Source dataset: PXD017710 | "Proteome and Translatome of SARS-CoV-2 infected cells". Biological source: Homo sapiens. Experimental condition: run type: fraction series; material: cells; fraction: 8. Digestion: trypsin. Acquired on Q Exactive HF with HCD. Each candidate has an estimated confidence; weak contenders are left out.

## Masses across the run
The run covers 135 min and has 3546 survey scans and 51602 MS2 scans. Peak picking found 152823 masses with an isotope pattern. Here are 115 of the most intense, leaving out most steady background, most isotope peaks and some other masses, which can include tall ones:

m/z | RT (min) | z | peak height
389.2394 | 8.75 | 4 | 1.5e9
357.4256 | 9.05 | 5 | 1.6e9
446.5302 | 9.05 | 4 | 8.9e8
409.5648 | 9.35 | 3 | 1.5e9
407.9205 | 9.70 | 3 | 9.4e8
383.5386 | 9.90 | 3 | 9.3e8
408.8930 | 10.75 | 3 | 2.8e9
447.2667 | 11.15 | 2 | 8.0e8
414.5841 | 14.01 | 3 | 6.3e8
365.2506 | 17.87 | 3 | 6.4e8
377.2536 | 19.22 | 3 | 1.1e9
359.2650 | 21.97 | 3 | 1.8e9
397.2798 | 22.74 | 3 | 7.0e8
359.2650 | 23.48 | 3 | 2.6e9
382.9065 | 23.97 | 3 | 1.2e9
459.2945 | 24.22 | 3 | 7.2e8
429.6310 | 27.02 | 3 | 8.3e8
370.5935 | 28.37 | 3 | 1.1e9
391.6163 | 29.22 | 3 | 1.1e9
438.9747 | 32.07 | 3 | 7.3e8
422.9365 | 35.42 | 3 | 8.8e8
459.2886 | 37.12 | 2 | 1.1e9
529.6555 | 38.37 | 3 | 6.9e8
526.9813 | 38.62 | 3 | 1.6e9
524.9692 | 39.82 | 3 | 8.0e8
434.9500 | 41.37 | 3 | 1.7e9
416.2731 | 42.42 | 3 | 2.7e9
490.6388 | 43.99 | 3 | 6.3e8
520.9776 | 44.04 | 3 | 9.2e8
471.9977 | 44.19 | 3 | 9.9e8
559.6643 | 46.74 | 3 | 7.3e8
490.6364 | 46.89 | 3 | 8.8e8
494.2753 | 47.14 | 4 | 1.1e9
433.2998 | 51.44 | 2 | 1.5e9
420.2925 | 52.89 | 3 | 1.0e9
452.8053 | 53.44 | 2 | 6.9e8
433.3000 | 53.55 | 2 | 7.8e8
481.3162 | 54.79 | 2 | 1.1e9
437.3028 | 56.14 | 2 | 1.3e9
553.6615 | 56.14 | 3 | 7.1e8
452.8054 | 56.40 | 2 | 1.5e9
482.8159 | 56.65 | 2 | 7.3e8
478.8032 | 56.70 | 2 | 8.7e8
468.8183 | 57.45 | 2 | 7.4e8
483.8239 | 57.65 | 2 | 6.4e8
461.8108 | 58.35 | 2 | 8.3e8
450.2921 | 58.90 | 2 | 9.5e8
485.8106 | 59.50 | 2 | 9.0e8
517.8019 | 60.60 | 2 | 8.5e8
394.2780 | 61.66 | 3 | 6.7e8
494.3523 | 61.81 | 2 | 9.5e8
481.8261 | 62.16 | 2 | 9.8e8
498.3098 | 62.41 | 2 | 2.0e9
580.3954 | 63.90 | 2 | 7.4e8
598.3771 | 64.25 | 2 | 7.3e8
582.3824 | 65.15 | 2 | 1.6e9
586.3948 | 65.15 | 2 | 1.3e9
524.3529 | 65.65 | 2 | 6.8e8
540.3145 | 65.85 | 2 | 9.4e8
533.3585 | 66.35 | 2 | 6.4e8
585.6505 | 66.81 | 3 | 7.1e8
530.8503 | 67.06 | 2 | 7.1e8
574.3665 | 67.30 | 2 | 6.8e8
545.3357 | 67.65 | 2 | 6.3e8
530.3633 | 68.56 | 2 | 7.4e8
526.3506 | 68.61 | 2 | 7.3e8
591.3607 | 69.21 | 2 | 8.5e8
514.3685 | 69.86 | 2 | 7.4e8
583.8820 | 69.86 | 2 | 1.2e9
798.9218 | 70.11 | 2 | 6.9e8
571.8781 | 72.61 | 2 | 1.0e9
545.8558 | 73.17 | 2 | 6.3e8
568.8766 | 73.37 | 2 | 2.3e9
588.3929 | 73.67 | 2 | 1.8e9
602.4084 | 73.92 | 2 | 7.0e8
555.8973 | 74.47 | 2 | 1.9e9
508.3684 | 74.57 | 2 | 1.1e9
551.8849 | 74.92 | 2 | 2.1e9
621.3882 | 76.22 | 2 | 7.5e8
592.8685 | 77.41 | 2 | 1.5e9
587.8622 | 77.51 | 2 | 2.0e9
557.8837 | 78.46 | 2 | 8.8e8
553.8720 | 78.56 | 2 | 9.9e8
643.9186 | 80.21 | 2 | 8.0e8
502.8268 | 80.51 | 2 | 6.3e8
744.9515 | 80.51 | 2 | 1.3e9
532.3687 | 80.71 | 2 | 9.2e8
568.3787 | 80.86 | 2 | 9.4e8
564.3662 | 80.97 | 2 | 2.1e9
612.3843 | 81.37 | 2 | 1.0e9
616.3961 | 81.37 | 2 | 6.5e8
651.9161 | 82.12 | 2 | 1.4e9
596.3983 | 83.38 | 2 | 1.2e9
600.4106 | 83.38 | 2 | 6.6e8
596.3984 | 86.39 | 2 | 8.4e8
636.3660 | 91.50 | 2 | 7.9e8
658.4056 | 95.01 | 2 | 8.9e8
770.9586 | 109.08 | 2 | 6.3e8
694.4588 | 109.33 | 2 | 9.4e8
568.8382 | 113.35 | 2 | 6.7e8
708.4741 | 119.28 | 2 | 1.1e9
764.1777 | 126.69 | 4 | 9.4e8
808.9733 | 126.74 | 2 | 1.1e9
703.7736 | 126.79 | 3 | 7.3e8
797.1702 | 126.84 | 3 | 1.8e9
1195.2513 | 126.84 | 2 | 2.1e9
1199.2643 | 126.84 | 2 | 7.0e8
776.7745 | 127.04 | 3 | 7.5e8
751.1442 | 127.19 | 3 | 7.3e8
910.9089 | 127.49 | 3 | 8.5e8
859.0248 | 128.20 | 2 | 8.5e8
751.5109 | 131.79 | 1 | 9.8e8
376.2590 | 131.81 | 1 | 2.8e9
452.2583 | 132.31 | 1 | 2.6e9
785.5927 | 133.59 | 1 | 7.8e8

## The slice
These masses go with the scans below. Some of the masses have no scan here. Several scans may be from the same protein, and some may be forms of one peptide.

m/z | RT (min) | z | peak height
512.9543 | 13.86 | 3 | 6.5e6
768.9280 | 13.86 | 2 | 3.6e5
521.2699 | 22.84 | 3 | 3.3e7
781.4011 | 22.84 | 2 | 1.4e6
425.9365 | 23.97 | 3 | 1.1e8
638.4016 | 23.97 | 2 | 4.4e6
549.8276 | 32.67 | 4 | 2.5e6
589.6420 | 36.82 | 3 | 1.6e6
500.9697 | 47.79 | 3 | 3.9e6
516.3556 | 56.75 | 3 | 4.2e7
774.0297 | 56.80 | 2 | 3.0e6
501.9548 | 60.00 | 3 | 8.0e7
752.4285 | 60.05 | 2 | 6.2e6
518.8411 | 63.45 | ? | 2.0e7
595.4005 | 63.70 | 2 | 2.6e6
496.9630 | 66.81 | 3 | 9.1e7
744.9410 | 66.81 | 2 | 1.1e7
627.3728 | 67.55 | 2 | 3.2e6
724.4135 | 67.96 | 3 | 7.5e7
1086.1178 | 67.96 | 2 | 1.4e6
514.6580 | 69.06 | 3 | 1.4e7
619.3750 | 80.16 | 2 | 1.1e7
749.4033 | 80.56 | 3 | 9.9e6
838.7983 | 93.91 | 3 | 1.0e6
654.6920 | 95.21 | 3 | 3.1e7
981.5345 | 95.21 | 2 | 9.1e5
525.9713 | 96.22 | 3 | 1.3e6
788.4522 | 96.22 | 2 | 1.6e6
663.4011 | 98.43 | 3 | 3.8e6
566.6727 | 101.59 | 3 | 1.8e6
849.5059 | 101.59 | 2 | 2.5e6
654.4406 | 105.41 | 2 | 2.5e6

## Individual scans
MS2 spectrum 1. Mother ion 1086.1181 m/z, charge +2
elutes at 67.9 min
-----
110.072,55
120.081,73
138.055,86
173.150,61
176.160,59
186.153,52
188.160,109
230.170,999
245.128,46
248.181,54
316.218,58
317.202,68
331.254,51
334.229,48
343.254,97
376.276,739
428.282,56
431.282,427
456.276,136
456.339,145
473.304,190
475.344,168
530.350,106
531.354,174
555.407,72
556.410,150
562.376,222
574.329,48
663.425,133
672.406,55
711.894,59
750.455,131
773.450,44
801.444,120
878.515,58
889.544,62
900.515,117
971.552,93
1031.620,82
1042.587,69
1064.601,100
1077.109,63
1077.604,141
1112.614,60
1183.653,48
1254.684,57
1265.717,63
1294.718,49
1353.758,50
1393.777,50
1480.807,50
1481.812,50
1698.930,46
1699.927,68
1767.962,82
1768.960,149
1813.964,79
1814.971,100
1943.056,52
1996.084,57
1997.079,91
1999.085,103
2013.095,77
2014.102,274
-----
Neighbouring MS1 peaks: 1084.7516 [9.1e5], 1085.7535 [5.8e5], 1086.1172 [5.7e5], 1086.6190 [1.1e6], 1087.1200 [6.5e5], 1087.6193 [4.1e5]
Peptide candidates: {"[+229.1629]-SRPFTVAASFQSTSVK[+229.1629]": 0.99}
From: LIM domain and actin-binding protein 1 (LIMA1, Q9UHB6)
Peak annotations: 120.08 Imm-F, 230.17 intact tag, 317.20 b1, 376.28 y1, 456.28 b2-17, 473.30 b2, 475.34 y2, 562.38 y3, 663.43 y4, 750.46 y5, 801.44 y13(2+), 878.52 y6, 900.52 b6-17, 971.55 b7-17, 1042.59 b8-17, 1077.11 precursor-18(2+), 1077.60 precursor-17(2+), 1112.61 y8, 1183.65 y9, 1254.68 y10, 1353.76 y11, 1698.93 y14, 1699.93 y14 iso1

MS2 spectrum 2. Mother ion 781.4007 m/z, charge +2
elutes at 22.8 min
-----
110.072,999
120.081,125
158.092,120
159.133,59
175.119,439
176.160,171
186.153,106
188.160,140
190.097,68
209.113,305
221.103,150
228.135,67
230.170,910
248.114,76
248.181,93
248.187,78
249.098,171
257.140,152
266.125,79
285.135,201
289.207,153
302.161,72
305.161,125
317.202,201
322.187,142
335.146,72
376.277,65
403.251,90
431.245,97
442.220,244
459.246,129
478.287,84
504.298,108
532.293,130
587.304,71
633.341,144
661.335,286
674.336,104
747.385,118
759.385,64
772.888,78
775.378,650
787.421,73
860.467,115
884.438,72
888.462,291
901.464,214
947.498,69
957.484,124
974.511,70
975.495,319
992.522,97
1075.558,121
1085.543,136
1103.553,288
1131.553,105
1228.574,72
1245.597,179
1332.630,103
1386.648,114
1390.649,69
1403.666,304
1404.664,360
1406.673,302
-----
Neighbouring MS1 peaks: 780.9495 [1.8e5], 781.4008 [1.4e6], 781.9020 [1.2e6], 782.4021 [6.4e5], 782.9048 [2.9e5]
Peptide candidates: {"[+229.1629]-SNTENLSQHFR": 0.99}
From: LIM domain and actin-binding protein 1 (LIMA1, Q9UHB6)
Peak annotations: 110.07 Imm-H, 120.08 Imm-F, 158.09 y1-17, 175.12 y1, 228.14 internal-NL, 230.17 intact tag, 257.14 internal-HF-28, 266.13 internal-QH, 285.14 internal-HF, 289.21 a1, 305.16 y2-17, 317.20 b1, 322.19 y2, 403.25 a2, 431.25 b2, 442.22 y3-17, 459.25 y3, 504.30 a3, 532.29 b3, 587.30 y4, 633.34 a4, 661.34 b4, 674.34 y5, 747.39 a5, 772.89 precursor-17(2+), 775.38 b5, 787.42 y6, 860.47 a6, 884.44 y7-17, 888.46 b6, 901.46 y7, 947.50 a7, 957.48 b7-18, 975.50 b7, 1075.56 a8, 1085.54 b8-18, 1103.55 b8, 1131.55 y9, 1228.57 y10-17, 1245.60 y10

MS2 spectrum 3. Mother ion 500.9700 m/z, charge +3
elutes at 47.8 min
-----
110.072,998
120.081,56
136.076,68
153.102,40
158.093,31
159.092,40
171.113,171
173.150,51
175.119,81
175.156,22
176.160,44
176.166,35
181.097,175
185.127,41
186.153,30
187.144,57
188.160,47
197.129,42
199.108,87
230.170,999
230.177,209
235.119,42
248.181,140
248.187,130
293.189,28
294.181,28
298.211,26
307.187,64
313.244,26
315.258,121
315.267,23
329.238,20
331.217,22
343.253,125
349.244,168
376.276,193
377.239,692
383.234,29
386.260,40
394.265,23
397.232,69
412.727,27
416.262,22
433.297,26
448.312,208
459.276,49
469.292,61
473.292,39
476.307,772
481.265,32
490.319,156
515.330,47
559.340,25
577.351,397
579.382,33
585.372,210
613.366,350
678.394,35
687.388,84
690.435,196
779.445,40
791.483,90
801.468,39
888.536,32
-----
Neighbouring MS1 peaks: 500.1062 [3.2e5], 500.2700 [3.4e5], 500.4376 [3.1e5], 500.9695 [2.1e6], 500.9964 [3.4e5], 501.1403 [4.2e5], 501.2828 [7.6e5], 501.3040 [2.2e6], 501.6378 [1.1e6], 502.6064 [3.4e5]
Peptide candidates: {"[+229.1629]-FVHPTLSNK[+229.1629]": 0.99}
From: Receptor expression-enhancing protein 2 (REEP2, Q9BRK0)
Peak annotations: 110.07 Imm-H, 120.08 Imm-F, 171.11 internal-PT-28, 181.10 internal-PT-18, 199.11 internal-PT, 230.17 intact tag, 235.12 internal-HP, 307.19 b3(2+), 349.24 a1, 376.28 y1, 377.24 b1, 397.23 b5-18(2+), 448.31 a2, 473.29 y2-17, 476.31 b2, 490.32 y2, 559.34 y3-18, 577.35 y3, 585.37 a3, 613.37 b3, 690.44 y4, 791.48 y5, 888.54 y6

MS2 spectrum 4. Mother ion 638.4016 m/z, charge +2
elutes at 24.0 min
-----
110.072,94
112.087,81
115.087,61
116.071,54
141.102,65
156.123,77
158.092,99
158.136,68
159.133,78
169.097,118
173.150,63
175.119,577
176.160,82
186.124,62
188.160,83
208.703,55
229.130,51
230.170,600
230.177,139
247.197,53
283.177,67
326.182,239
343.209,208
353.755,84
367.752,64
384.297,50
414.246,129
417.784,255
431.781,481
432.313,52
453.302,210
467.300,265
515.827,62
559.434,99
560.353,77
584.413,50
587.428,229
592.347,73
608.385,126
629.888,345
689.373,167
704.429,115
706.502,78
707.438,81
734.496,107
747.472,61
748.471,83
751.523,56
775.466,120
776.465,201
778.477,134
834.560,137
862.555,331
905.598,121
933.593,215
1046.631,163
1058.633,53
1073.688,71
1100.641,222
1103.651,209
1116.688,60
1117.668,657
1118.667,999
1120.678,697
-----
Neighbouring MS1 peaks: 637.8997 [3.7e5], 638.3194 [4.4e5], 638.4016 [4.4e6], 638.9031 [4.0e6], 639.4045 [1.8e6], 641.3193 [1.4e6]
Peptide candidates: {"[+229.1629]-K[+229.1629]FQAPAR": 0.99}
From: LIM domain and actin-binding protein 1 (LIMA1, Q9UHB6)
Peak annotations: 112.09 Imm-R-17, 158.09 y1-17, 175.12 y1, 229.13 y2-17, 230.17 intact tag, 326.18 y3-17, 343.21 y3, 414.25 y4, 467.30 b4(2+), 515.83 b5(2+), 559.43 a1, 587.43 b1, 629.89 precursor-17(2+), 689.37 y6, 706.50 a2, 734.50 b2, 834.56 a3, 862.56 b3, 905.60 a4, 933.59 b4

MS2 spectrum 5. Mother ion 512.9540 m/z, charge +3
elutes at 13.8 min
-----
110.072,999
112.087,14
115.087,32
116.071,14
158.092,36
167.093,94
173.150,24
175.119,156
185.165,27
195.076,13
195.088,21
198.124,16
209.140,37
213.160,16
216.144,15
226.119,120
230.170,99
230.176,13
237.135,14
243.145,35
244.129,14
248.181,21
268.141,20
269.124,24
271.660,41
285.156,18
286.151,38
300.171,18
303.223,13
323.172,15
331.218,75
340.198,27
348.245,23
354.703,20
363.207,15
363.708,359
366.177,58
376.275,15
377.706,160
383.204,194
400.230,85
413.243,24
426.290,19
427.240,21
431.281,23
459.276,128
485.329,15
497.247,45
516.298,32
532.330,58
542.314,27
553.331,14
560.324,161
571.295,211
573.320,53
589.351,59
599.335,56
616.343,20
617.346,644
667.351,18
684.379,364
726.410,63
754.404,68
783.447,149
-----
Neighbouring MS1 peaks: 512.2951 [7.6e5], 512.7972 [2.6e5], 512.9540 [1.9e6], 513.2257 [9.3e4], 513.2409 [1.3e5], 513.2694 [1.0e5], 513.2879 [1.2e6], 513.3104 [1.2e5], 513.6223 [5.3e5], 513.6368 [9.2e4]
Peptide candidates: {"[+229.1629]-TQTGHVLGNPQR": 0.99}
From: E3 ubiquitin-protein ligase RNF213 (RNF213, Q63HN8)
Peak annotations: 110.07 Imm-H, 112.09 Imm-R-17, 158.09 y1-17, 167.09 internal-GH-28, 175.12 y1, 185.17 internal-VL-28, 195.09 internal-GH, 198.12 internal-PQ-28, 209.14 internal-HV-28, 213.16 internal-VL, 226.12 internal-PQ, 230.17 intact tag, 237.14 internal-HV, 269.12 internal-GNP, 285.16 internal-LGN, 286.15 y5(2+), 303.22 a1, 331.22 b1, 377.71 b5(2+), 383.20 y3-17, 400.23 y3, 427.24 b6(2+), 431.28 a2, 459.28 b2, 497.25 y4-17, 532.33 a3, 542.31 b3-18, 560.32 b3, 571.30 y5, 589.35 a4, 599.34 b4-18, 617.35 b4, 667.35 y6-17, 684.38 y6, 726.41 a5, 754.40 b5, 783.45 y7

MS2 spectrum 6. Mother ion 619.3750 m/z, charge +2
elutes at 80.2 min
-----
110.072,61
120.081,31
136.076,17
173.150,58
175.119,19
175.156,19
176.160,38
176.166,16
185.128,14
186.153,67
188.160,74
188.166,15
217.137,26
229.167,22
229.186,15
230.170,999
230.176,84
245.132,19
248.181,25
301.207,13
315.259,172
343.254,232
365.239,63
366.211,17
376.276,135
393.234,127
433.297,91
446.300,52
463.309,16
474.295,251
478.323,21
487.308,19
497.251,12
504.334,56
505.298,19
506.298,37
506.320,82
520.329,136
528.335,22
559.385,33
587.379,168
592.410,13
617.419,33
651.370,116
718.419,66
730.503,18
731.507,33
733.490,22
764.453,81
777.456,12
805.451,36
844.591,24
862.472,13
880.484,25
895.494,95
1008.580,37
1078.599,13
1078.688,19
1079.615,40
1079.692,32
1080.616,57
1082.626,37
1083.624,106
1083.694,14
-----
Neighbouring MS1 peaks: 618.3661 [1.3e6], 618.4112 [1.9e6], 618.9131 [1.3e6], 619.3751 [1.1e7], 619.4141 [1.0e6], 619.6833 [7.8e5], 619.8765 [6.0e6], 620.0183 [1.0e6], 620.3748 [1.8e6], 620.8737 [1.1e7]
Peptide candidates: {"[+229.1629]-LMLMSGK[+229.1629]": 0.99}
From: E3 ubiquitin-protein ligase RNF213 (RNF213, Q63HN8)
Peak annotations: 230.17 intact tag, 315.26 a1, 343.25 b1, 376.28 y1, 433.30 y2, 446.30 a2, 474.30 b2, 520.33 y3, 559.39 a3, 587.38 b3, 651.37 y4, 718.42 b4, 764.45 y5, 777.46 a5, 805.45 b5, 862.47 b6, 895.49 y6

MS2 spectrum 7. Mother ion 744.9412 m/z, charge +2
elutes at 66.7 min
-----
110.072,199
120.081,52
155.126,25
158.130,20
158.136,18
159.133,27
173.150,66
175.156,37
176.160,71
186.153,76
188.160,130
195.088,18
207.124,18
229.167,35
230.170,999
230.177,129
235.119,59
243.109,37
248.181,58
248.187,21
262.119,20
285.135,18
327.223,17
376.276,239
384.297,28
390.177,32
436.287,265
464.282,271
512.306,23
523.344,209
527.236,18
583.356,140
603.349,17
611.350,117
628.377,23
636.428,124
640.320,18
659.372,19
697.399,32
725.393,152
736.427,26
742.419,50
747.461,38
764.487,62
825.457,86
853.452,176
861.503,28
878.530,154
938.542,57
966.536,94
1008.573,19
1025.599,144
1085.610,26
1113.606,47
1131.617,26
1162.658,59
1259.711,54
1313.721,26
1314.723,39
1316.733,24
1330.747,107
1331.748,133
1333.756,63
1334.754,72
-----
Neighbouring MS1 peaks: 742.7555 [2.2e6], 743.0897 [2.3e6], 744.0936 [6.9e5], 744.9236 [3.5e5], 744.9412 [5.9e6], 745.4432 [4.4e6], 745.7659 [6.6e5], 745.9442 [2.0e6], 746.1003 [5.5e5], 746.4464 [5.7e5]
Peptide candidates: {"[+229.1629]-PHFNQLFK[+229.1629]": 0.99}
From: LIM domain and actin-binding protein 1 (LIMA1, Q9UHB6)
Peak annotations: 110.07 Imm-H, 120.08 Imm-F, 230.17 intact tag, 243.11 internal-NQ, 262.12 internal-FN, 285.14 internal-HF, 327.22 b1, 376.28 y1, 390.18 internal-FNQ, 436.29 a2, 464.28 b2, 523.34 y2, 527.24 internal-HFNQ, 583.36 a3, 611.35 b3, 636.43 y3, 697.40 a4, 725.39 b4, 736.43 precursor-17(2+), 747.46 y4-17, 764.49 y4, 825.46 a5, 853.45 b5, 861.50 y5-17, 878.53 y5, 938.54 a6, 966.54 b6, 1008.57 y6-17, 1025.60 y6, 1085.61 a7, 1113.61 b7, 1162.66 y7

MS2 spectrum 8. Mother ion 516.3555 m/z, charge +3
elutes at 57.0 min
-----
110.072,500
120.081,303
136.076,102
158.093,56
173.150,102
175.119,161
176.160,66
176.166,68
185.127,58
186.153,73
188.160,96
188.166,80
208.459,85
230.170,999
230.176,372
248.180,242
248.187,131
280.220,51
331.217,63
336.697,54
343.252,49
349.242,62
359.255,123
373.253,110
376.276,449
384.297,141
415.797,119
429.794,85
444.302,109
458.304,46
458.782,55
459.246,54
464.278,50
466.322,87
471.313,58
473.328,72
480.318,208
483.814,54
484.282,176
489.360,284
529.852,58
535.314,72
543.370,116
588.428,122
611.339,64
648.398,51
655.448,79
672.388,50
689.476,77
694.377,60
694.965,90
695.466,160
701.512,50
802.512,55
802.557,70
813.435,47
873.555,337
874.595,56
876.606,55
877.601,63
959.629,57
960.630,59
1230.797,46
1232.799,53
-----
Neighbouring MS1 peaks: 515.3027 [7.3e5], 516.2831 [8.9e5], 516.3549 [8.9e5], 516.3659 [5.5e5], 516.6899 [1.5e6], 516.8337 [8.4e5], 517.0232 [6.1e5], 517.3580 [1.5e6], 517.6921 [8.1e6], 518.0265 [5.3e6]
Peptide candidates: {"[+229.1629]-K[+229.1629]GTLTVLK[+229.1629]": 0.99}
From: LIM domain and actin-binding protein 1 (LIMA1, Q9UHB6)
Peak annotations: 230.17 intact tag, 373.25 b3(2+), 376.28 y1, 429.79 b4(2+), 471.31 b5-18(2+), 480.32 b5(2+), 489.36 y2, 529.85 b6(2+), 588.43 y3, 689.48 y4, 802.56 y5, 959.63 b5, 960.63 y7

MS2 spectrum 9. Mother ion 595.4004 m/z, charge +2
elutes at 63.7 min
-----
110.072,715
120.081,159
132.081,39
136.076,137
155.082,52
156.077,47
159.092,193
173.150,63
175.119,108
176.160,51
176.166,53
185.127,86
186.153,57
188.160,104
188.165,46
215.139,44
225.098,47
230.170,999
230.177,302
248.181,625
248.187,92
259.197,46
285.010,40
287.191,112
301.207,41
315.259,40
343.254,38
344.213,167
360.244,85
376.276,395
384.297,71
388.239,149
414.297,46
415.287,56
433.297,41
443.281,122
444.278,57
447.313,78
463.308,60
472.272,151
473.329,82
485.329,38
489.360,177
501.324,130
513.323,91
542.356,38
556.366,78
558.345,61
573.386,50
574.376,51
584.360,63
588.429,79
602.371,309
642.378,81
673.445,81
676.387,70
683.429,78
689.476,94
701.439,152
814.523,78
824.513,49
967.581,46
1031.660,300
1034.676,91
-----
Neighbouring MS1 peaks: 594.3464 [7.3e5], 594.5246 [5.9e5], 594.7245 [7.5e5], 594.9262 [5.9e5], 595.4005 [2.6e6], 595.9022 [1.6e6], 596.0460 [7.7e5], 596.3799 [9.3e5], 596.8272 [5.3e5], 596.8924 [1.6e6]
Compared with scan 8, the neutral mass is about 357.26 Da lighter. Shared peaks include that scan's y1, y2, y3 and y4. Shifted by that mass: that scan's b5 to 602.37 (b4 here).
Peptide candidates: {"[+229.1629]-GTLTVLK[+229.1629]": 0.99}
From: LIM domain and actin-binding protein 1 (LIMA1, Q9UHB6)
Peak annotations: 230.17 intact tag, 259.20 a1, 287.19 b1, 360.24 a2, 376.28 y1, 388.24 b2, 473.33 a3, 489.36 y2, 501.32 b3, 574.38 a4, 584.36 b4-18, 588.43 y3, 602.37 b4, 673.45 a5, 683.43 b5-18, 689.48 y4, 701.44 b5, 814.52 b6

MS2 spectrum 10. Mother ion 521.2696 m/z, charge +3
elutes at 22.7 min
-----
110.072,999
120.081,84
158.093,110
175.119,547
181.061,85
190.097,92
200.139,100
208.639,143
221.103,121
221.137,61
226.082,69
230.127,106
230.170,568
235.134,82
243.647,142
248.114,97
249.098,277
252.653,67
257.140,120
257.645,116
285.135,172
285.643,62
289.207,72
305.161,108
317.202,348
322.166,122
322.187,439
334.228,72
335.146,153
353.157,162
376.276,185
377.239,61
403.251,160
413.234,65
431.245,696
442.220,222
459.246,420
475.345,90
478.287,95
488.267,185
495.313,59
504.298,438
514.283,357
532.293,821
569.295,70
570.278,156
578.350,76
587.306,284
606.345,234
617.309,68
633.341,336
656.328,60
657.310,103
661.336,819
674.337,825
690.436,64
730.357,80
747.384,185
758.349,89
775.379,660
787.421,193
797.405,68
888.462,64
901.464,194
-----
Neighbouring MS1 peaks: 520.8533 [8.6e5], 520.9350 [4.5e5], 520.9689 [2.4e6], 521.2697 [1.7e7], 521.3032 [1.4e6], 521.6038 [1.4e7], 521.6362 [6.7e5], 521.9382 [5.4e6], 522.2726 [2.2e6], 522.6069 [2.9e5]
Same neutral mass as scan 2, in a different charge state and at about the same time. Recurring here: that scan's b6, y1, y2, y3, y4, y5, y6 and y7.
Peptide candidates: {"[+229.1629]-SNTENLSQHFR": 0.99}
From: LIM domain and actin-binding protein 1 (LIMA1, Q9UHB6)
Peak annotations: 110.07 Imm-H, 120.08 Imm-F, 158.09 y1-17, 175.12 y1, 230.13 y3(2+), 230.17 intact tag, 257.14 internal-HF-28, 285.14 internal-HF, 285.64 y4-17(2+), 289.21 a1, 305.16 y2-17, 317.20 b1, 322.19 y2, 335.15 internal-SQH-18, 353.16 internal-SQH, 403.25 a2, 413.23 b2-18, 431.25 b2, 442.22 y3-17, 459.25 y3, 504.30 a3, 514.28 b3-18, 532.29 b3, 569.30 y4-18, 570.28 y4-17, 587.31 y4, 633.34 a4, 656.33 y5-18, 657.31 y5-17, 661.34 b4, 674.34 y5, 747.38 a5, 758.35 b5-17, 775.38 b5, 787.42 y6, 888.46 b6, 901.46 y7

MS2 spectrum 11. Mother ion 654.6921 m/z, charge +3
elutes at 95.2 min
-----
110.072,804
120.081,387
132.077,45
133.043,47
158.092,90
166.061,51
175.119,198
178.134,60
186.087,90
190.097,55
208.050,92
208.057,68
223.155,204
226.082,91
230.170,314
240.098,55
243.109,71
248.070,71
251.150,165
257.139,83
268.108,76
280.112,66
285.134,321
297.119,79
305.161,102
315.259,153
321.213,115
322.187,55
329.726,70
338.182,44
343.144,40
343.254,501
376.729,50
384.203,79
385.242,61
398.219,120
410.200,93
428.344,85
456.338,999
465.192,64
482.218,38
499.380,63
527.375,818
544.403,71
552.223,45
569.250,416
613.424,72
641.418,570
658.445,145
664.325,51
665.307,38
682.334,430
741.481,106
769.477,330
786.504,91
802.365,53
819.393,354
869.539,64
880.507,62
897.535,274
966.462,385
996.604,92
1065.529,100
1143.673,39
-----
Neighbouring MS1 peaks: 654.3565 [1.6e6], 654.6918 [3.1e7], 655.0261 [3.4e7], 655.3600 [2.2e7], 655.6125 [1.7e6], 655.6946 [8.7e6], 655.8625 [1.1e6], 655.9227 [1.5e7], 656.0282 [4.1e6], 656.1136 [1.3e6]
Peptide candidates: {"[+229.1629]-LLANQQVFHISC[+57.0215]FR": 0.99}
From: LIM domain and actin-binding protein 1 (LIMA1, Q9UHB6)
Peak annotations: 110.07 Imm-H, 120.08 Imm-F, 133.04 Imm-C(cam), 158.09 y1-17, 175.12 y1, 186.09 internal-AN, 223.16 internal-HI-28, 230.17 intact tag, 243.11 internal-NQ, 248.07 internal-SC[+57.0215], 251.15 internal-HI, 257.14 internal-FH-28, 285.13 internal-FH, 305.16 y2-17, 315.26 a1, 322.19 y2, 338.18 internal-HIS, 343.25 b1, 384.20 internal-VFH, 398.22 internal-FHI, 410.20 y6(2+), 428.34 a2, 456.34 b2, 465.19 y3-17, 482.22 y3, 499.38 a3, 527.38 b3, 552.22 y4-17, 569.25 y4, 613.42 a4, 641.42 b4, 664.33 y5-18, 665.31 y5-17, 682.33 y5, 741.48 a5, 769.48 b5, 802.37 y6-17, 819.39 y6, 869.54 a6, 880.51 b6-17, 897.54 b6, 966.46 y7, 996.60 b7, 1065.53 y8, 1143.67 b8

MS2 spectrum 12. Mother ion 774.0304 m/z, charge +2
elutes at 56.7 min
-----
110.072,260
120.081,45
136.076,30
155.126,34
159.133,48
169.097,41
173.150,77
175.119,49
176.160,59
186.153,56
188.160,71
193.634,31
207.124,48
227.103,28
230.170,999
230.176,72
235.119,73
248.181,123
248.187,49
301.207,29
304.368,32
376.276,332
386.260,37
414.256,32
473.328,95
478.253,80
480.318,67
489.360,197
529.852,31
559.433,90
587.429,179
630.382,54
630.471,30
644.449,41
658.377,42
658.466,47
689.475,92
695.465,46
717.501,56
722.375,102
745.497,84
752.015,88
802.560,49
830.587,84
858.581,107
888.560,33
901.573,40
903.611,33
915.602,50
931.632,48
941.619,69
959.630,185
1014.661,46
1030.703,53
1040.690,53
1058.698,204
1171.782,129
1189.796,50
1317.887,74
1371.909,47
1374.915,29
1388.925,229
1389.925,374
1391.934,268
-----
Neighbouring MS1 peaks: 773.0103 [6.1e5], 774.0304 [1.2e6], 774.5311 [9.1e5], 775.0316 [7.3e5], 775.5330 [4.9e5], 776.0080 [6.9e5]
The same neutral mass as scan 8, at another charge and at about the same time. Recurring here: that scan's b5, b5(2+), b6(2+), y1, y2, y4 and y5.
Peptide candidates: {"[+229.1629]-K[+229.1629]GTLTVLK[+229.1629]": 0.99}
From: LIM domain and actin-binding protein 1 (LIMA1, Q9UHB6)
Peak annotations: 230.17 intact tag, 376.28 y1, 480.32 b5(2+), 489.36 y2, 529.85 b6(2+), 559.43 a1, 587.43 b1, 644.45 b2, 689.48 y4, 717.50 a3, 745.50 b3, 802.56 y5, 830.59 a4, 858.58 b4, 903.61 y6, 931.63 a5, 941.62 b5-18, 959.63 b5, 1030.70 a6, 1040.69 b6-18, 1058.70 b6, 1171.78 b7

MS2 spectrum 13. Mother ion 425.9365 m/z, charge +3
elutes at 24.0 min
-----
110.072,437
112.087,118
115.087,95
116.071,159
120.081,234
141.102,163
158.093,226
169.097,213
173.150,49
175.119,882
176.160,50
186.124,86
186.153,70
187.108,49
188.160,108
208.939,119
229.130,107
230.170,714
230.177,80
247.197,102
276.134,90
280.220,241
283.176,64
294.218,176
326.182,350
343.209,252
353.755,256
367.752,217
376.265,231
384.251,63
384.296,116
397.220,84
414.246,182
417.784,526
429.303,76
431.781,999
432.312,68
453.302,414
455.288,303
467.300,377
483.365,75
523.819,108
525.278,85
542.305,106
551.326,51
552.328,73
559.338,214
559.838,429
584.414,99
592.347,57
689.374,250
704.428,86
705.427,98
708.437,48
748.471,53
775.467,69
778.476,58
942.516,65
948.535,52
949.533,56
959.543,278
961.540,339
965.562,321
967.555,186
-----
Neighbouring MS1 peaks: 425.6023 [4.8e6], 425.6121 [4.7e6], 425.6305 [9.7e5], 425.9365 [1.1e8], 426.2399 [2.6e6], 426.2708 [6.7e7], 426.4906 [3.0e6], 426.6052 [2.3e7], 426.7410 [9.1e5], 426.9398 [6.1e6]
Same neutral mass as scan 4, in a different charge state and at about the same time. Recurring here: scan 4's b4(2+), y1, y3, y4 and y6.
Peptide candidates: {"[+229.1629]-K[+229.1629]FQAPAR": 0.99}
From: LIM domain and actin-binding protein 1 (LIMA1, Q9UHB6)
Peak annotations: 112.09 Imm-R-17, 120.08 Imm-F, 158.09 y1-17, 175.12 y1, 229.13 y2-17, 230.17 intact tag, 294.22 b1(2+), 326.18 y3-17, 343.21 y3, 367.75 b2(2+), 397.22 y4-17, 414.25 y4, 431.78 b3(2+), 467.30 b4(2+), 525.28 y5-17, 542.31 y5, 689.37 y6

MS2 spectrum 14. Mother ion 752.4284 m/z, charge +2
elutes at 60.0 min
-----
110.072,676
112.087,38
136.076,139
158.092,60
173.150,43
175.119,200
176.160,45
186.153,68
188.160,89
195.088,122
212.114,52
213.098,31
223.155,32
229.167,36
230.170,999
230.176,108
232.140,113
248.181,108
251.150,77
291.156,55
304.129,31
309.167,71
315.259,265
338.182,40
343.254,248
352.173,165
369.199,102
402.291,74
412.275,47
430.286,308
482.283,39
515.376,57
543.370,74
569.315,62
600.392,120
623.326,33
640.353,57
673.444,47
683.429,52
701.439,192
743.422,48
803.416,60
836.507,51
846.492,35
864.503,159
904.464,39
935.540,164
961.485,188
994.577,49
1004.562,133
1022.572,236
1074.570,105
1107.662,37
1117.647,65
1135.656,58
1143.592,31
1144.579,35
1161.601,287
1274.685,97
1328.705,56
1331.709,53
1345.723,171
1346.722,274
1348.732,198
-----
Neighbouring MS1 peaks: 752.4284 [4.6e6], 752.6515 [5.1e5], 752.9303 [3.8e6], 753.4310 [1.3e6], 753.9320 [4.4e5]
Peptide candidates: {"[+229.1629]-LSLGTYASLHGR": 0.99}
From: LIM domain and actin-binding protein 1 (LIMA1, Q9UHB6)
Peak annotations: 110.07 Imm-H, 112.09 Imm-R-17, 136.08 Imm-Y, 158.09 y1-17, 175.12 y1, 195.09 internal-HG, 223.16 internal-LH-28, 230.17 intact tag, 232.14 y2, 251.15 internal-LH, 315.26 a1, 338.18 internal-SLH, 343.25 b1, 352.17 y3-17, 369.20 y3, 402.29 a2, 412.28 b2-18, 430.29 b2, 482.28 y4, 515.38 a3, 543.37 b3, 569.32 y5, 600.39 b4, 623.33 y6-17, 640.35 y6, 673.44 a5, 683.43 b5-18, 701.44 b5, 743.42 precursor-18(2+), 803.42 y7, 836.51 a6, 846.49 b6-18, 864.50 b6, 904.46 y8, 935.54 b7, 961.49 y9, 994.58 a8, 1004.56 b8-18, 1022.57 b8, 1074.57 y10, 1107.66 a9, 1117.65 b9-18, 1135.66 b9, 1143.59 y11-18, 1144.58 y11-17, 1161.60 y11

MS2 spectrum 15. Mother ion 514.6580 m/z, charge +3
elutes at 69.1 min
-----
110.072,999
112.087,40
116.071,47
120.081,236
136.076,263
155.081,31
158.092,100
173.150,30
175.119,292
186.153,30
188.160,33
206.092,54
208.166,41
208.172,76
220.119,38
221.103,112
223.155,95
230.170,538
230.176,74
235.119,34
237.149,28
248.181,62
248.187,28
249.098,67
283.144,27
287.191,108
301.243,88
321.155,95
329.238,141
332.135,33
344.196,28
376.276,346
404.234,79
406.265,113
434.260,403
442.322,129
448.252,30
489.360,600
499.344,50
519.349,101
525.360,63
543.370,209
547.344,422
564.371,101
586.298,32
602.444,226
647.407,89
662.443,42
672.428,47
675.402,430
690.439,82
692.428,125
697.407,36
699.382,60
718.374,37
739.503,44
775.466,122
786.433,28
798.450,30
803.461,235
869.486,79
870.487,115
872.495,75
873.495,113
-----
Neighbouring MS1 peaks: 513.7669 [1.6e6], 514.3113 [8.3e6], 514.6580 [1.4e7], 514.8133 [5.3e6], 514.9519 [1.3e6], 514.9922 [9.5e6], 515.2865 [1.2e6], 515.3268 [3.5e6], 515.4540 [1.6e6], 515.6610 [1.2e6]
Peptide candidates: {"[+229.1629]-GFLQQHILK[+229.1629]": 0.99}
From: E3 ubiquitin-protein ligase RNF213 (RNF213, Q63HN8)
Peak annotations: 110.07 Imm-H, 120.08 Imm-F, 230.17 intact tag, 287.19 b1, 376.28 y1, 406.27 a2, 434.26 b2, 489.36 y2, 519.35 a3, 547.34 b3, 602.44 y3, 647.41 a4, 675.40 b4, 739.50 y4, 775.47 a5, 786.43 b5-17, 803.46 b5

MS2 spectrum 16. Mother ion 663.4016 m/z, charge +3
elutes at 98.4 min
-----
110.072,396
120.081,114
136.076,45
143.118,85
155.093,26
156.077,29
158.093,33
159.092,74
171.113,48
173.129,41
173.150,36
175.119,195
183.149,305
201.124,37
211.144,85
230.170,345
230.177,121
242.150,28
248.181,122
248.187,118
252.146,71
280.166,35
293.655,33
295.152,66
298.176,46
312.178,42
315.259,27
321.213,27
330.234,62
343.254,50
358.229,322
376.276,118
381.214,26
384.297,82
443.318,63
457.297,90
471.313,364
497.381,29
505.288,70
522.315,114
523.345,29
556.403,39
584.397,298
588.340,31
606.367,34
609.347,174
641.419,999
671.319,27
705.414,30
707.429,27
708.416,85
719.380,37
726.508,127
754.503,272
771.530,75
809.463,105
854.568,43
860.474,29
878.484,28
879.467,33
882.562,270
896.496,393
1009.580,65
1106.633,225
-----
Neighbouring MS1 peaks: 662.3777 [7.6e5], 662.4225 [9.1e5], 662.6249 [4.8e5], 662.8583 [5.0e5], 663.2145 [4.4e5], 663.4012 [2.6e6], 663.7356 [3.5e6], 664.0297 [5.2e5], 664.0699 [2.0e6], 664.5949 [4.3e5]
Peptide candidates: {"[+229.1629]-QLLGLQPISTVSPLHR": 0.99}
From: Protein mono-ADP-ribosyltransferase PARP4 (PARP4, Q9UKK3)
Peak annotations: 110.07 Imm-H, 143.12 internal-LG-28, 158.09 y1-17, 171.11 internal-LG, 173.13 internal-IS-28, 175.12 y1, 183.15 internal-PI-28, 201.12 internal-IS, 211.14 internal-PI, 230.17 intact tag, 242.15 internal-LQ, 280.17 internal-PIS-18, 295.15 y2-17, 298.18 internal-PIS, 312.18 y2, 330.23 a1, 358.23 b1, 443.32 a2, 471.31 b2, 505.29 y9(2+), 522.32 y4, 556.40 a3, 584.40 b3, 609.35 y5, 641.42 b4, 708.42 y6, 726.51 a5, 754.50 b5, 809.46 y7, 854.57 a6, 878.48 y8-18, 879.47 y8-17, 882.56 b6, 896.50 y8, 1009.58 y9, 1106.63 y10

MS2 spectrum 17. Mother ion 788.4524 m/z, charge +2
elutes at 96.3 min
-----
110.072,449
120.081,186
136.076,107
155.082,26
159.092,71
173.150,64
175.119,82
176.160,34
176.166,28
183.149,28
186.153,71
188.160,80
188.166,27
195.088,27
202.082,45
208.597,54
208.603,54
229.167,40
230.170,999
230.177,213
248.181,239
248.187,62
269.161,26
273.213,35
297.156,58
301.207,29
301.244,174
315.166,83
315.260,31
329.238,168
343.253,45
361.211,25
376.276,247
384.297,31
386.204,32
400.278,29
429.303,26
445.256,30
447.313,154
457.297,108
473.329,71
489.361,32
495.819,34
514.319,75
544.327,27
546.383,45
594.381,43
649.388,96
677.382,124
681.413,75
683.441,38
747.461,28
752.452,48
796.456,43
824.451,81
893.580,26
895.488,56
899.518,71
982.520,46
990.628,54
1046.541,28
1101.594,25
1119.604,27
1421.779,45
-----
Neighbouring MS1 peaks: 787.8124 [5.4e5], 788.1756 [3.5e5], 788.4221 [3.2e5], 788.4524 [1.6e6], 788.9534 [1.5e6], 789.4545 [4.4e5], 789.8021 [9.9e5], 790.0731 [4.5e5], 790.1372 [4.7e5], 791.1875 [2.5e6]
Peptide candidates: {"[+229.1629]-VQGYFASFAK[+229.1629]": 0.99}
From: E3 ubiquitin-protein ligase RNF213 (RNF213, Q63HN8)
Peak annotations: 120.08 Imm-F, 136.08 Imm-Y, 230.17 intact tag, 301.24 a1, 329.24 b1, 376.28 y1, 429.30 a2, 447.31 y2, 457.30 b2, 514.32 b3, 594.38 y3, 649.39 a4, 677.38 b4, 681.41 y4, 752.45 y5, 796.46 a5, 824.45 b5, 895.49 b6, 899.52 y6, 982.52 b7, 1101.59 y8-18, 1119.60 y8

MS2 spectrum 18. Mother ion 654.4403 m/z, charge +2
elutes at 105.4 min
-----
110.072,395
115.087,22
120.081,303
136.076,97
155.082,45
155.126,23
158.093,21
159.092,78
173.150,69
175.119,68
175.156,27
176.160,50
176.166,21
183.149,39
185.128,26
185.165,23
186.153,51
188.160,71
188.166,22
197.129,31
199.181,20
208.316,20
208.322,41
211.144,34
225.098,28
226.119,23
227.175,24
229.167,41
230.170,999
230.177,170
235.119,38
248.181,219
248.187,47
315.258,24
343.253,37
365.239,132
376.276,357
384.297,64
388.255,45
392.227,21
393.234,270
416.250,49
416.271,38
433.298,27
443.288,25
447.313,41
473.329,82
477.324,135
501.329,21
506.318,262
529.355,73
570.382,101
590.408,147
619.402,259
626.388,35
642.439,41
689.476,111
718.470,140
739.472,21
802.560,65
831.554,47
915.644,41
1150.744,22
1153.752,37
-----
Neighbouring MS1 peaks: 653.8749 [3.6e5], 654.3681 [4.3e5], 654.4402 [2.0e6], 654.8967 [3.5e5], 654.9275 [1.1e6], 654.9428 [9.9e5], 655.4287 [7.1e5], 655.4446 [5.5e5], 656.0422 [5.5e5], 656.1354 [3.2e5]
Peptide candidates: {"[+229.1629]-YLLVLTK[+229.1629]": 0.50, "[+229.1629]-YLIVITK[+229.1629]": 0.50}
From: E3 ubiquitin-protein ligase RNF213 (RNF213, Q63HN8) (or a close relative)
Peak annotations for the leading candidate: 136.08 Imm-Y, 230.17 intact tag, 365.24 a1, 376.28 y1, 393.23 b1, 477.32 y2, 506.32 b2, 590.41 y3, 619.40 b3, 689.48 y4, 718.47 b4, 802.56 y5, 831.55 b5, 915.64 y6

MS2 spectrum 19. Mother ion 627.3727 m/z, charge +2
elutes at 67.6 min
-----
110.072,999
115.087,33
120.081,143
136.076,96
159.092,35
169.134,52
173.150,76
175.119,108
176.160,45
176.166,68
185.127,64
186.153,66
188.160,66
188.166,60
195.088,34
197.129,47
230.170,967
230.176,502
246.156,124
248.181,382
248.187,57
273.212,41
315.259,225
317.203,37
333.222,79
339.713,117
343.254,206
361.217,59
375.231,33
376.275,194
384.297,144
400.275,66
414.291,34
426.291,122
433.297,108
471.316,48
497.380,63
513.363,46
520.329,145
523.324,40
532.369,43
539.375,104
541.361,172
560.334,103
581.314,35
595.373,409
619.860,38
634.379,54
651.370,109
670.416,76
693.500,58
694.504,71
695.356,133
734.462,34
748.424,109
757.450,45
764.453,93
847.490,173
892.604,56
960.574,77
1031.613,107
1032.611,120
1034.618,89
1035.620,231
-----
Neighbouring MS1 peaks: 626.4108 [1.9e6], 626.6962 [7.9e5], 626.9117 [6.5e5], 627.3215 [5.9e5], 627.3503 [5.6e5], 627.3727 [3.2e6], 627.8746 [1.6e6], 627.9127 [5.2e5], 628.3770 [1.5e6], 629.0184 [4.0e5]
Relative to scan 6, this peptide measures about 16.00 Da heavier. Recurring here: scan 6's b1, y1, y2, y3, y4 and y5.
Peptide candidates: {"[+229.1629]-LM[+15.9949]LMSGK[+229.1629]": 0.90}
From: E3 ubiquitin-protein ligase RNF213 (RNF213, Q63HN8)
Peak annotations: 230.17 intact tag, 315.26 a1, 343.25 b1, 376.28 y1, 426.29 b2-64, 433.30 y2, 520.33 y3, 539.38 b3-64, 595.37 precursor-64(2+), 651.37 y4, 670.42 b4-64, 757.45 b5-64, 764.45 y5, 847.49 y6-64

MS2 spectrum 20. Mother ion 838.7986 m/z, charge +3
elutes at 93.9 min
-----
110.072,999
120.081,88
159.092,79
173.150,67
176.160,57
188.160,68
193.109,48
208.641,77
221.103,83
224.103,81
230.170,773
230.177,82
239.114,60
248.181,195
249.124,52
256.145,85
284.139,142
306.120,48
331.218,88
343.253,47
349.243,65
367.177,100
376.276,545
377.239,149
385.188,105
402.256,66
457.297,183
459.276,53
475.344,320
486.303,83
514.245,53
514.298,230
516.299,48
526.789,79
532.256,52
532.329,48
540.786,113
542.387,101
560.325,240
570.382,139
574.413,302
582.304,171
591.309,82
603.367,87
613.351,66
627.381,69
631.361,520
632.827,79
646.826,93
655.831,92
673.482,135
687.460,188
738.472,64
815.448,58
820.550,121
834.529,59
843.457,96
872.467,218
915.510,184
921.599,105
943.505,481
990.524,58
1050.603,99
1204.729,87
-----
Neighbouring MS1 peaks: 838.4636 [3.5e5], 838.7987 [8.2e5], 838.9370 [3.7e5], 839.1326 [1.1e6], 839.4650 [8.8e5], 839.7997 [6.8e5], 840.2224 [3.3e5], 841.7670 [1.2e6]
Peptide candidates: {"[+229.1629]-TAGTAPSGAHTEPWTFVVVK[+229.1629]": 0.99}
From: Iodotyrosine deiodinase 1 (IYD, Q6PHW0)
Peak annotations: 110.07 Imm-H, 120.08 Imm-F, 159.09 Imm-W, 221.10 internal-HT-18, 230.17 intact tag, 239.11 internal-HT, 249.12 internal-TF, 256.15 internal-PW-28, 284.14 internal-PW, 331.22 b1, 367.18 internal-PWT-18, 376.28 y1, 385.19 internal-PWT, 402.26 b2, 459.28 b3, 475.34 y2, 532.26 internal-PWTF, 532.33 a4, 540.79 b10(2+), 560.33 b4, 574.41 y3, 582.30 b11-18(2+), 591.31 b11(2+), 603.37 a5, 613.35 b5-18, 631.36 b5, 646.83 b12-18(2+), 655.83 b12(2+), 673.48 y4, 815.45 b7, 820.55 y5, 872.47 b8, 915.51 a9, 921.60 y6, 943.51 b9, 1204.73 y8

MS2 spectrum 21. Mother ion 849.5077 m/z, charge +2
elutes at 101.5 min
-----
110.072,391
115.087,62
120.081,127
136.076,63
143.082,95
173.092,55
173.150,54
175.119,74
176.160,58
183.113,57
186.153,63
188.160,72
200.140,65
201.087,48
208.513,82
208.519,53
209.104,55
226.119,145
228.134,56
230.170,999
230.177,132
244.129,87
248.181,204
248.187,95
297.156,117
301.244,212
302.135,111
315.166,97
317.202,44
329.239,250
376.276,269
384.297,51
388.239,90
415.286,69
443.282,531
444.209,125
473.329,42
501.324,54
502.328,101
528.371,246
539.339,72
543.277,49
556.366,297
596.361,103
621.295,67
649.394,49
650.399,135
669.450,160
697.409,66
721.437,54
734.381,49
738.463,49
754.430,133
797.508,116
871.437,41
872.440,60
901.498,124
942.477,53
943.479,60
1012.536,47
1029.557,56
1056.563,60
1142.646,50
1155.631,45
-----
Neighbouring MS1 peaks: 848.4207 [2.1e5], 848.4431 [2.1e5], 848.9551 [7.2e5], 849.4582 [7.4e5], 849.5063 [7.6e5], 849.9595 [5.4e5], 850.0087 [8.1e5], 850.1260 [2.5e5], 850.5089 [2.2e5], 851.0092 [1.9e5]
Peptide candidates: {"[+229.1629]-VNIIQFGTGYK[+229.1629]": 0.99}
From: Protein mono-ADP-ribosyltransferase PARP4 (PARP4, Q9UKK3)
Peak annotations: 120.08 Imm-F, 136.08 Imm-Y, 230.17 intact tag, 301.24 a1, 329.24 b1, 376.28 y1, 415.29 a2, 443.28 b2, 528.37 a3, 539.34 y2, 556.37 b3, 596.36 y3, 669.45 b4, 697.41 y4, 754.43 y5, 797.51 b5, 901.50 y6, 1012.54 y7-17, 1029.56 y7, 1142.65 y8

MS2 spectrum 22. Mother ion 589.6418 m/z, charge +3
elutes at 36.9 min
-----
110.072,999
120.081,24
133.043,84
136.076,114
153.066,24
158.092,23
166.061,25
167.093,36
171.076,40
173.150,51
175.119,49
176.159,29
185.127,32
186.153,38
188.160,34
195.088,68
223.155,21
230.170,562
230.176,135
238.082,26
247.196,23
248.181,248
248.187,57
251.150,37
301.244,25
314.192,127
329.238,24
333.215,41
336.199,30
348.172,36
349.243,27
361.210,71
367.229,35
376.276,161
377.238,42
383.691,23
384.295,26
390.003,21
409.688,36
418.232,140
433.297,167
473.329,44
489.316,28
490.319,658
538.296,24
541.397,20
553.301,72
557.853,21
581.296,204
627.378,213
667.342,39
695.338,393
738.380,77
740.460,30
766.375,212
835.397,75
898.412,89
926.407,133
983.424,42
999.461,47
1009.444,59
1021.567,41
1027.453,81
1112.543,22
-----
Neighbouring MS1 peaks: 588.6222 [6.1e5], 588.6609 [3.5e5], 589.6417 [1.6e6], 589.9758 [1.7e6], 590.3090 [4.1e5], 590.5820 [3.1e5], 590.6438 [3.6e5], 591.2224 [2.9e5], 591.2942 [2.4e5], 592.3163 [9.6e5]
Peptide candidates: {"[+229.1629]-MGYNAC[+57.0215]TLHGGK[+229.1629]": 0.99}
From: Probable ATP-dependent RNA helicase DDX23 (DDX23, Q9BUQ8)
Peak annotations: 110.07 Imm-H, 133.04 Imm-C(cam), 136.08 Imm-Y, 167.09 internal-HG-28, 195.09 internal-HG, 223.16 internal-LH-28, 230.17 intact tag, 251.15 internal-LH, 314.19 y4(2+), 333.22 a1, 361.21 b1, 376.28 y1, 418.23 b2, 433.30 y2, 490.32 y3, 553.30 a3, 581.30 b3, 627.38 y4, 667.34 a4, 695.34 b4, 738.38 a5, 740.46 y5, 766.38 b5, 898.41 a6, 926.41 b6, 999.46 a7, 1009.44 b7-18, 1027.45 b7

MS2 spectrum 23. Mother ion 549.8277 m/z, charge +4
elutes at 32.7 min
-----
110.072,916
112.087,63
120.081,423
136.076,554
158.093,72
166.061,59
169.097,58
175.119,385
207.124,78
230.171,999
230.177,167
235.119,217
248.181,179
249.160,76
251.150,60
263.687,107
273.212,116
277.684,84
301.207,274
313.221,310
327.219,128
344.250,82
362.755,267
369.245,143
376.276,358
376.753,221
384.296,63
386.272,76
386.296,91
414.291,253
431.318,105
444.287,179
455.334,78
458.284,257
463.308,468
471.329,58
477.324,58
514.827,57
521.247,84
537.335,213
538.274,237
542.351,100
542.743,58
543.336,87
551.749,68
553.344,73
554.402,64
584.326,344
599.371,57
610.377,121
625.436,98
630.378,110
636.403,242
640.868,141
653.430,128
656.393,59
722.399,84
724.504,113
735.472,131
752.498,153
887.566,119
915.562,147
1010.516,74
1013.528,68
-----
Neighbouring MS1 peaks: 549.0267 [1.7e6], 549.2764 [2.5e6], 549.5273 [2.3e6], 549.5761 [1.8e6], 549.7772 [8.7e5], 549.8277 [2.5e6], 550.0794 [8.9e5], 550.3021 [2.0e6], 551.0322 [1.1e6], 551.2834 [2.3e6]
Peptide candidates: {"[+229.1629]-RPAVVYIGSAGK[+229.1629]PHER with an M+1 precursor": 0.99}
From: Probable ATP-dependent RNA helicase DDX23 (DDX23, Q9BUQ8)
Peak annotations: 110.07 Imm-H, 112.09 Imm-R-17, 136.08 Imm-Y, 158.09 y1-17, 169.10 internal-PA, 175.12 y1, 207.12 internal-PH-28, 230.17 intact tag, 235.12 internal-PH, 277.68 b3(2+), 327.22 b4(2+), 376.75 b5(2+), 386.27 b1, 455.33 a2, 458.28 b6(2+), 514.83 b7(2+), 521.25 y4-17, 537.34 b3-17, 538.27 y4, 543.34 b8(2+), 553.34 b12(3+), 584.33 y9(2+), 625.44 a4, 636.40 b4-17, 640.87 y10(2+), 653.43 b4, 722.40 y11(2+), 724.50 a5, 735.47 b5-17, 752.50 b5, 887.57 a6, 915.56 b6

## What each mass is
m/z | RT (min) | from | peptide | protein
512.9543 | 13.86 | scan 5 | [+229.1629]-TQTGHVLGNPQR | RNF213
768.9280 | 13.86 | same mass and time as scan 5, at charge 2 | [+229.1629]-TQTGHVLGNPQR | RNF213
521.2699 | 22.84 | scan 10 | [+229.1629]-SNTENLSQHFR | LIMA1
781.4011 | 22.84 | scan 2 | [+229.1629]-SNTENLSQHFR | LIMA1
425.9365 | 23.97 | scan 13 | [+229.1629]-K[+229.1629]FQAPAR | LIMA1
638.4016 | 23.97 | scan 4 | [+229.1629]-K[+229.1629]FQAPAR | LIMA1
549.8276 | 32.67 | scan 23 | [+229.1629]-RPAVVYIGSAGK[+229.1629]PHER with an M+1 precursor | DDX23
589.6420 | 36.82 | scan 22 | [+229.1629]-MGYNAC[+57.0215]TLHGGK[+229.1629] | DDX23
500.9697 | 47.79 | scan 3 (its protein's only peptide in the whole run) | [+229.1629]-FVHPTLSNK[+229.1629] | REEP2 (rests on one peptide)
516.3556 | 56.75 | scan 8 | [+229.1629]-K[+229.1629]GTLTVLK[+229.1629] | LIMA1
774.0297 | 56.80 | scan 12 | [+229.1629]-K[+229.1629]GTLTVLK[+229.1629] | LIMA1
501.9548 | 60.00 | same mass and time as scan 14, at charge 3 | [+229.1629]-LSLGTYASLHGR | LIMA1
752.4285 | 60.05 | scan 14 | [+229.1629]-LSLGTYASLHGR | LIMA1
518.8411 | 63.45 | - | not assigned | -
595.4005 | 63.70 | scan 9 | [+229.1629]-GTLTVLK[+229.1629] | LIMA1
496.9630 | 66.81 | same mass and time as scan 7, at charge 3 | [+229.1629]-PHFNQLFK[+229.1629] | LIMA1
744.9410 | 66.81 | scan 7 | [+229.1629]-PHFNQLFK[+229.1629] | LIMA1
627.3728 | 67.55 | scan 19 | [+229.1629]-LM[+15.9949]LMSGK[+229.1629] | RNF213
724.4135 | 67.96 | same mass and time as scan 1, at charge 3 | [+229.1629]-SRPFTVAASFQSTSVK[+229.1629] | LIMA1
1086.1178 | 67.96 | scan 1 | [+229.1629]-SRPFTVAASFQSTSVK[+229.1629] | LIMA1
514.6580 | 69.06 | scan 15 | [+229.1629]-GFLQQHILK[+229.1629] | RNF213
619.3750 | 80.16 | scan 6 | [+229.1629]-LMLMSGK[+229.1629] | RNF213
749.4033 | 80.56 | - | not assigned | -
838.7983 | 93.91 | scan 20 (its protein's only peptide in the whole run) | [+229.1629]-TAGTAPSGAHTEPWTFVVVK[+229.1629] | IYD (rests on one peptide)
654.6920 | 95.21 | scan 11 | [+229.1629]-LLANQQVFHISC[+57.0215]FR | LIMA1
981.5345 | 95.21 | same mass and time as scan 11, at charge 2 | [+229.1629]-LLANQQVFHISC[+57.0215]FR | LIMA1
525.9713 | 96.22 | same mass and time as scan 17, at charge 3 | [+229.1629]-VQGYFASFAK[+229.1629] | RNF213
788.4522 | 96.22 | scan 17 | [+229.1629]-VQGYFASFAK[+229.1629] | RNF213
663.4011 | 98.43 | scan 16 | [+229.1629]-QLLGLQPISTVSPLHR | PARP4
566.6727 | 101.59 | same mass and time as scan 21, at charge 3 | [+229.1629]-VNIIQFGTGYK[+229.1629] | PARP4
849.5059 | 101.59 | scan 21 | [+229.1629]-VNIIQFGTGYK[+229.1629] | PARP4
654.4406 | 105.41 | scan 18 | [+229.1629]-YLLVLTK[+229.1629] (I or L uncertain) | RNF213 (or a close relative)

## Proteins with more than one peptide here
- Scans 1, 2, 4, 7, 8, 9, 10, 11, 12, 13 and 14: 8 peptides of LIM domain and actin-binding protein 1 (LIMA1, Q9UHB6). These scans cover residues 55-73, 381-387, 403-416, 424-435, 440-447 and 588-603 of its 759 residues.
- Scans 5, 6, 15, 17, 18 and 19: 5 peptides of E3 ubiquitin-protein ligase RNF213 (RNF213, Q63HN8). These scans cover residues 1592-1598, 2928-2937, 3041-3047, 4553-4564 and 4614-4622 of its 5207 residues. 1 of the peptides could also come from a close relative.
- Scans 16 and 21: 2 peptides of Protein mono-ADP-ribosyltransferase PARP4 (PARP4, Q9UKK3). These scans cover residues 912-922 and 1702-1717 of its 1724 residues.
- Scans 22 and 23: 2 peptides of Probable ATP-dependent RNA helicase DDX23 (DDX23, Q9BUQ8). These scans cover residues 623-638 and 687-698 of its 820 residues.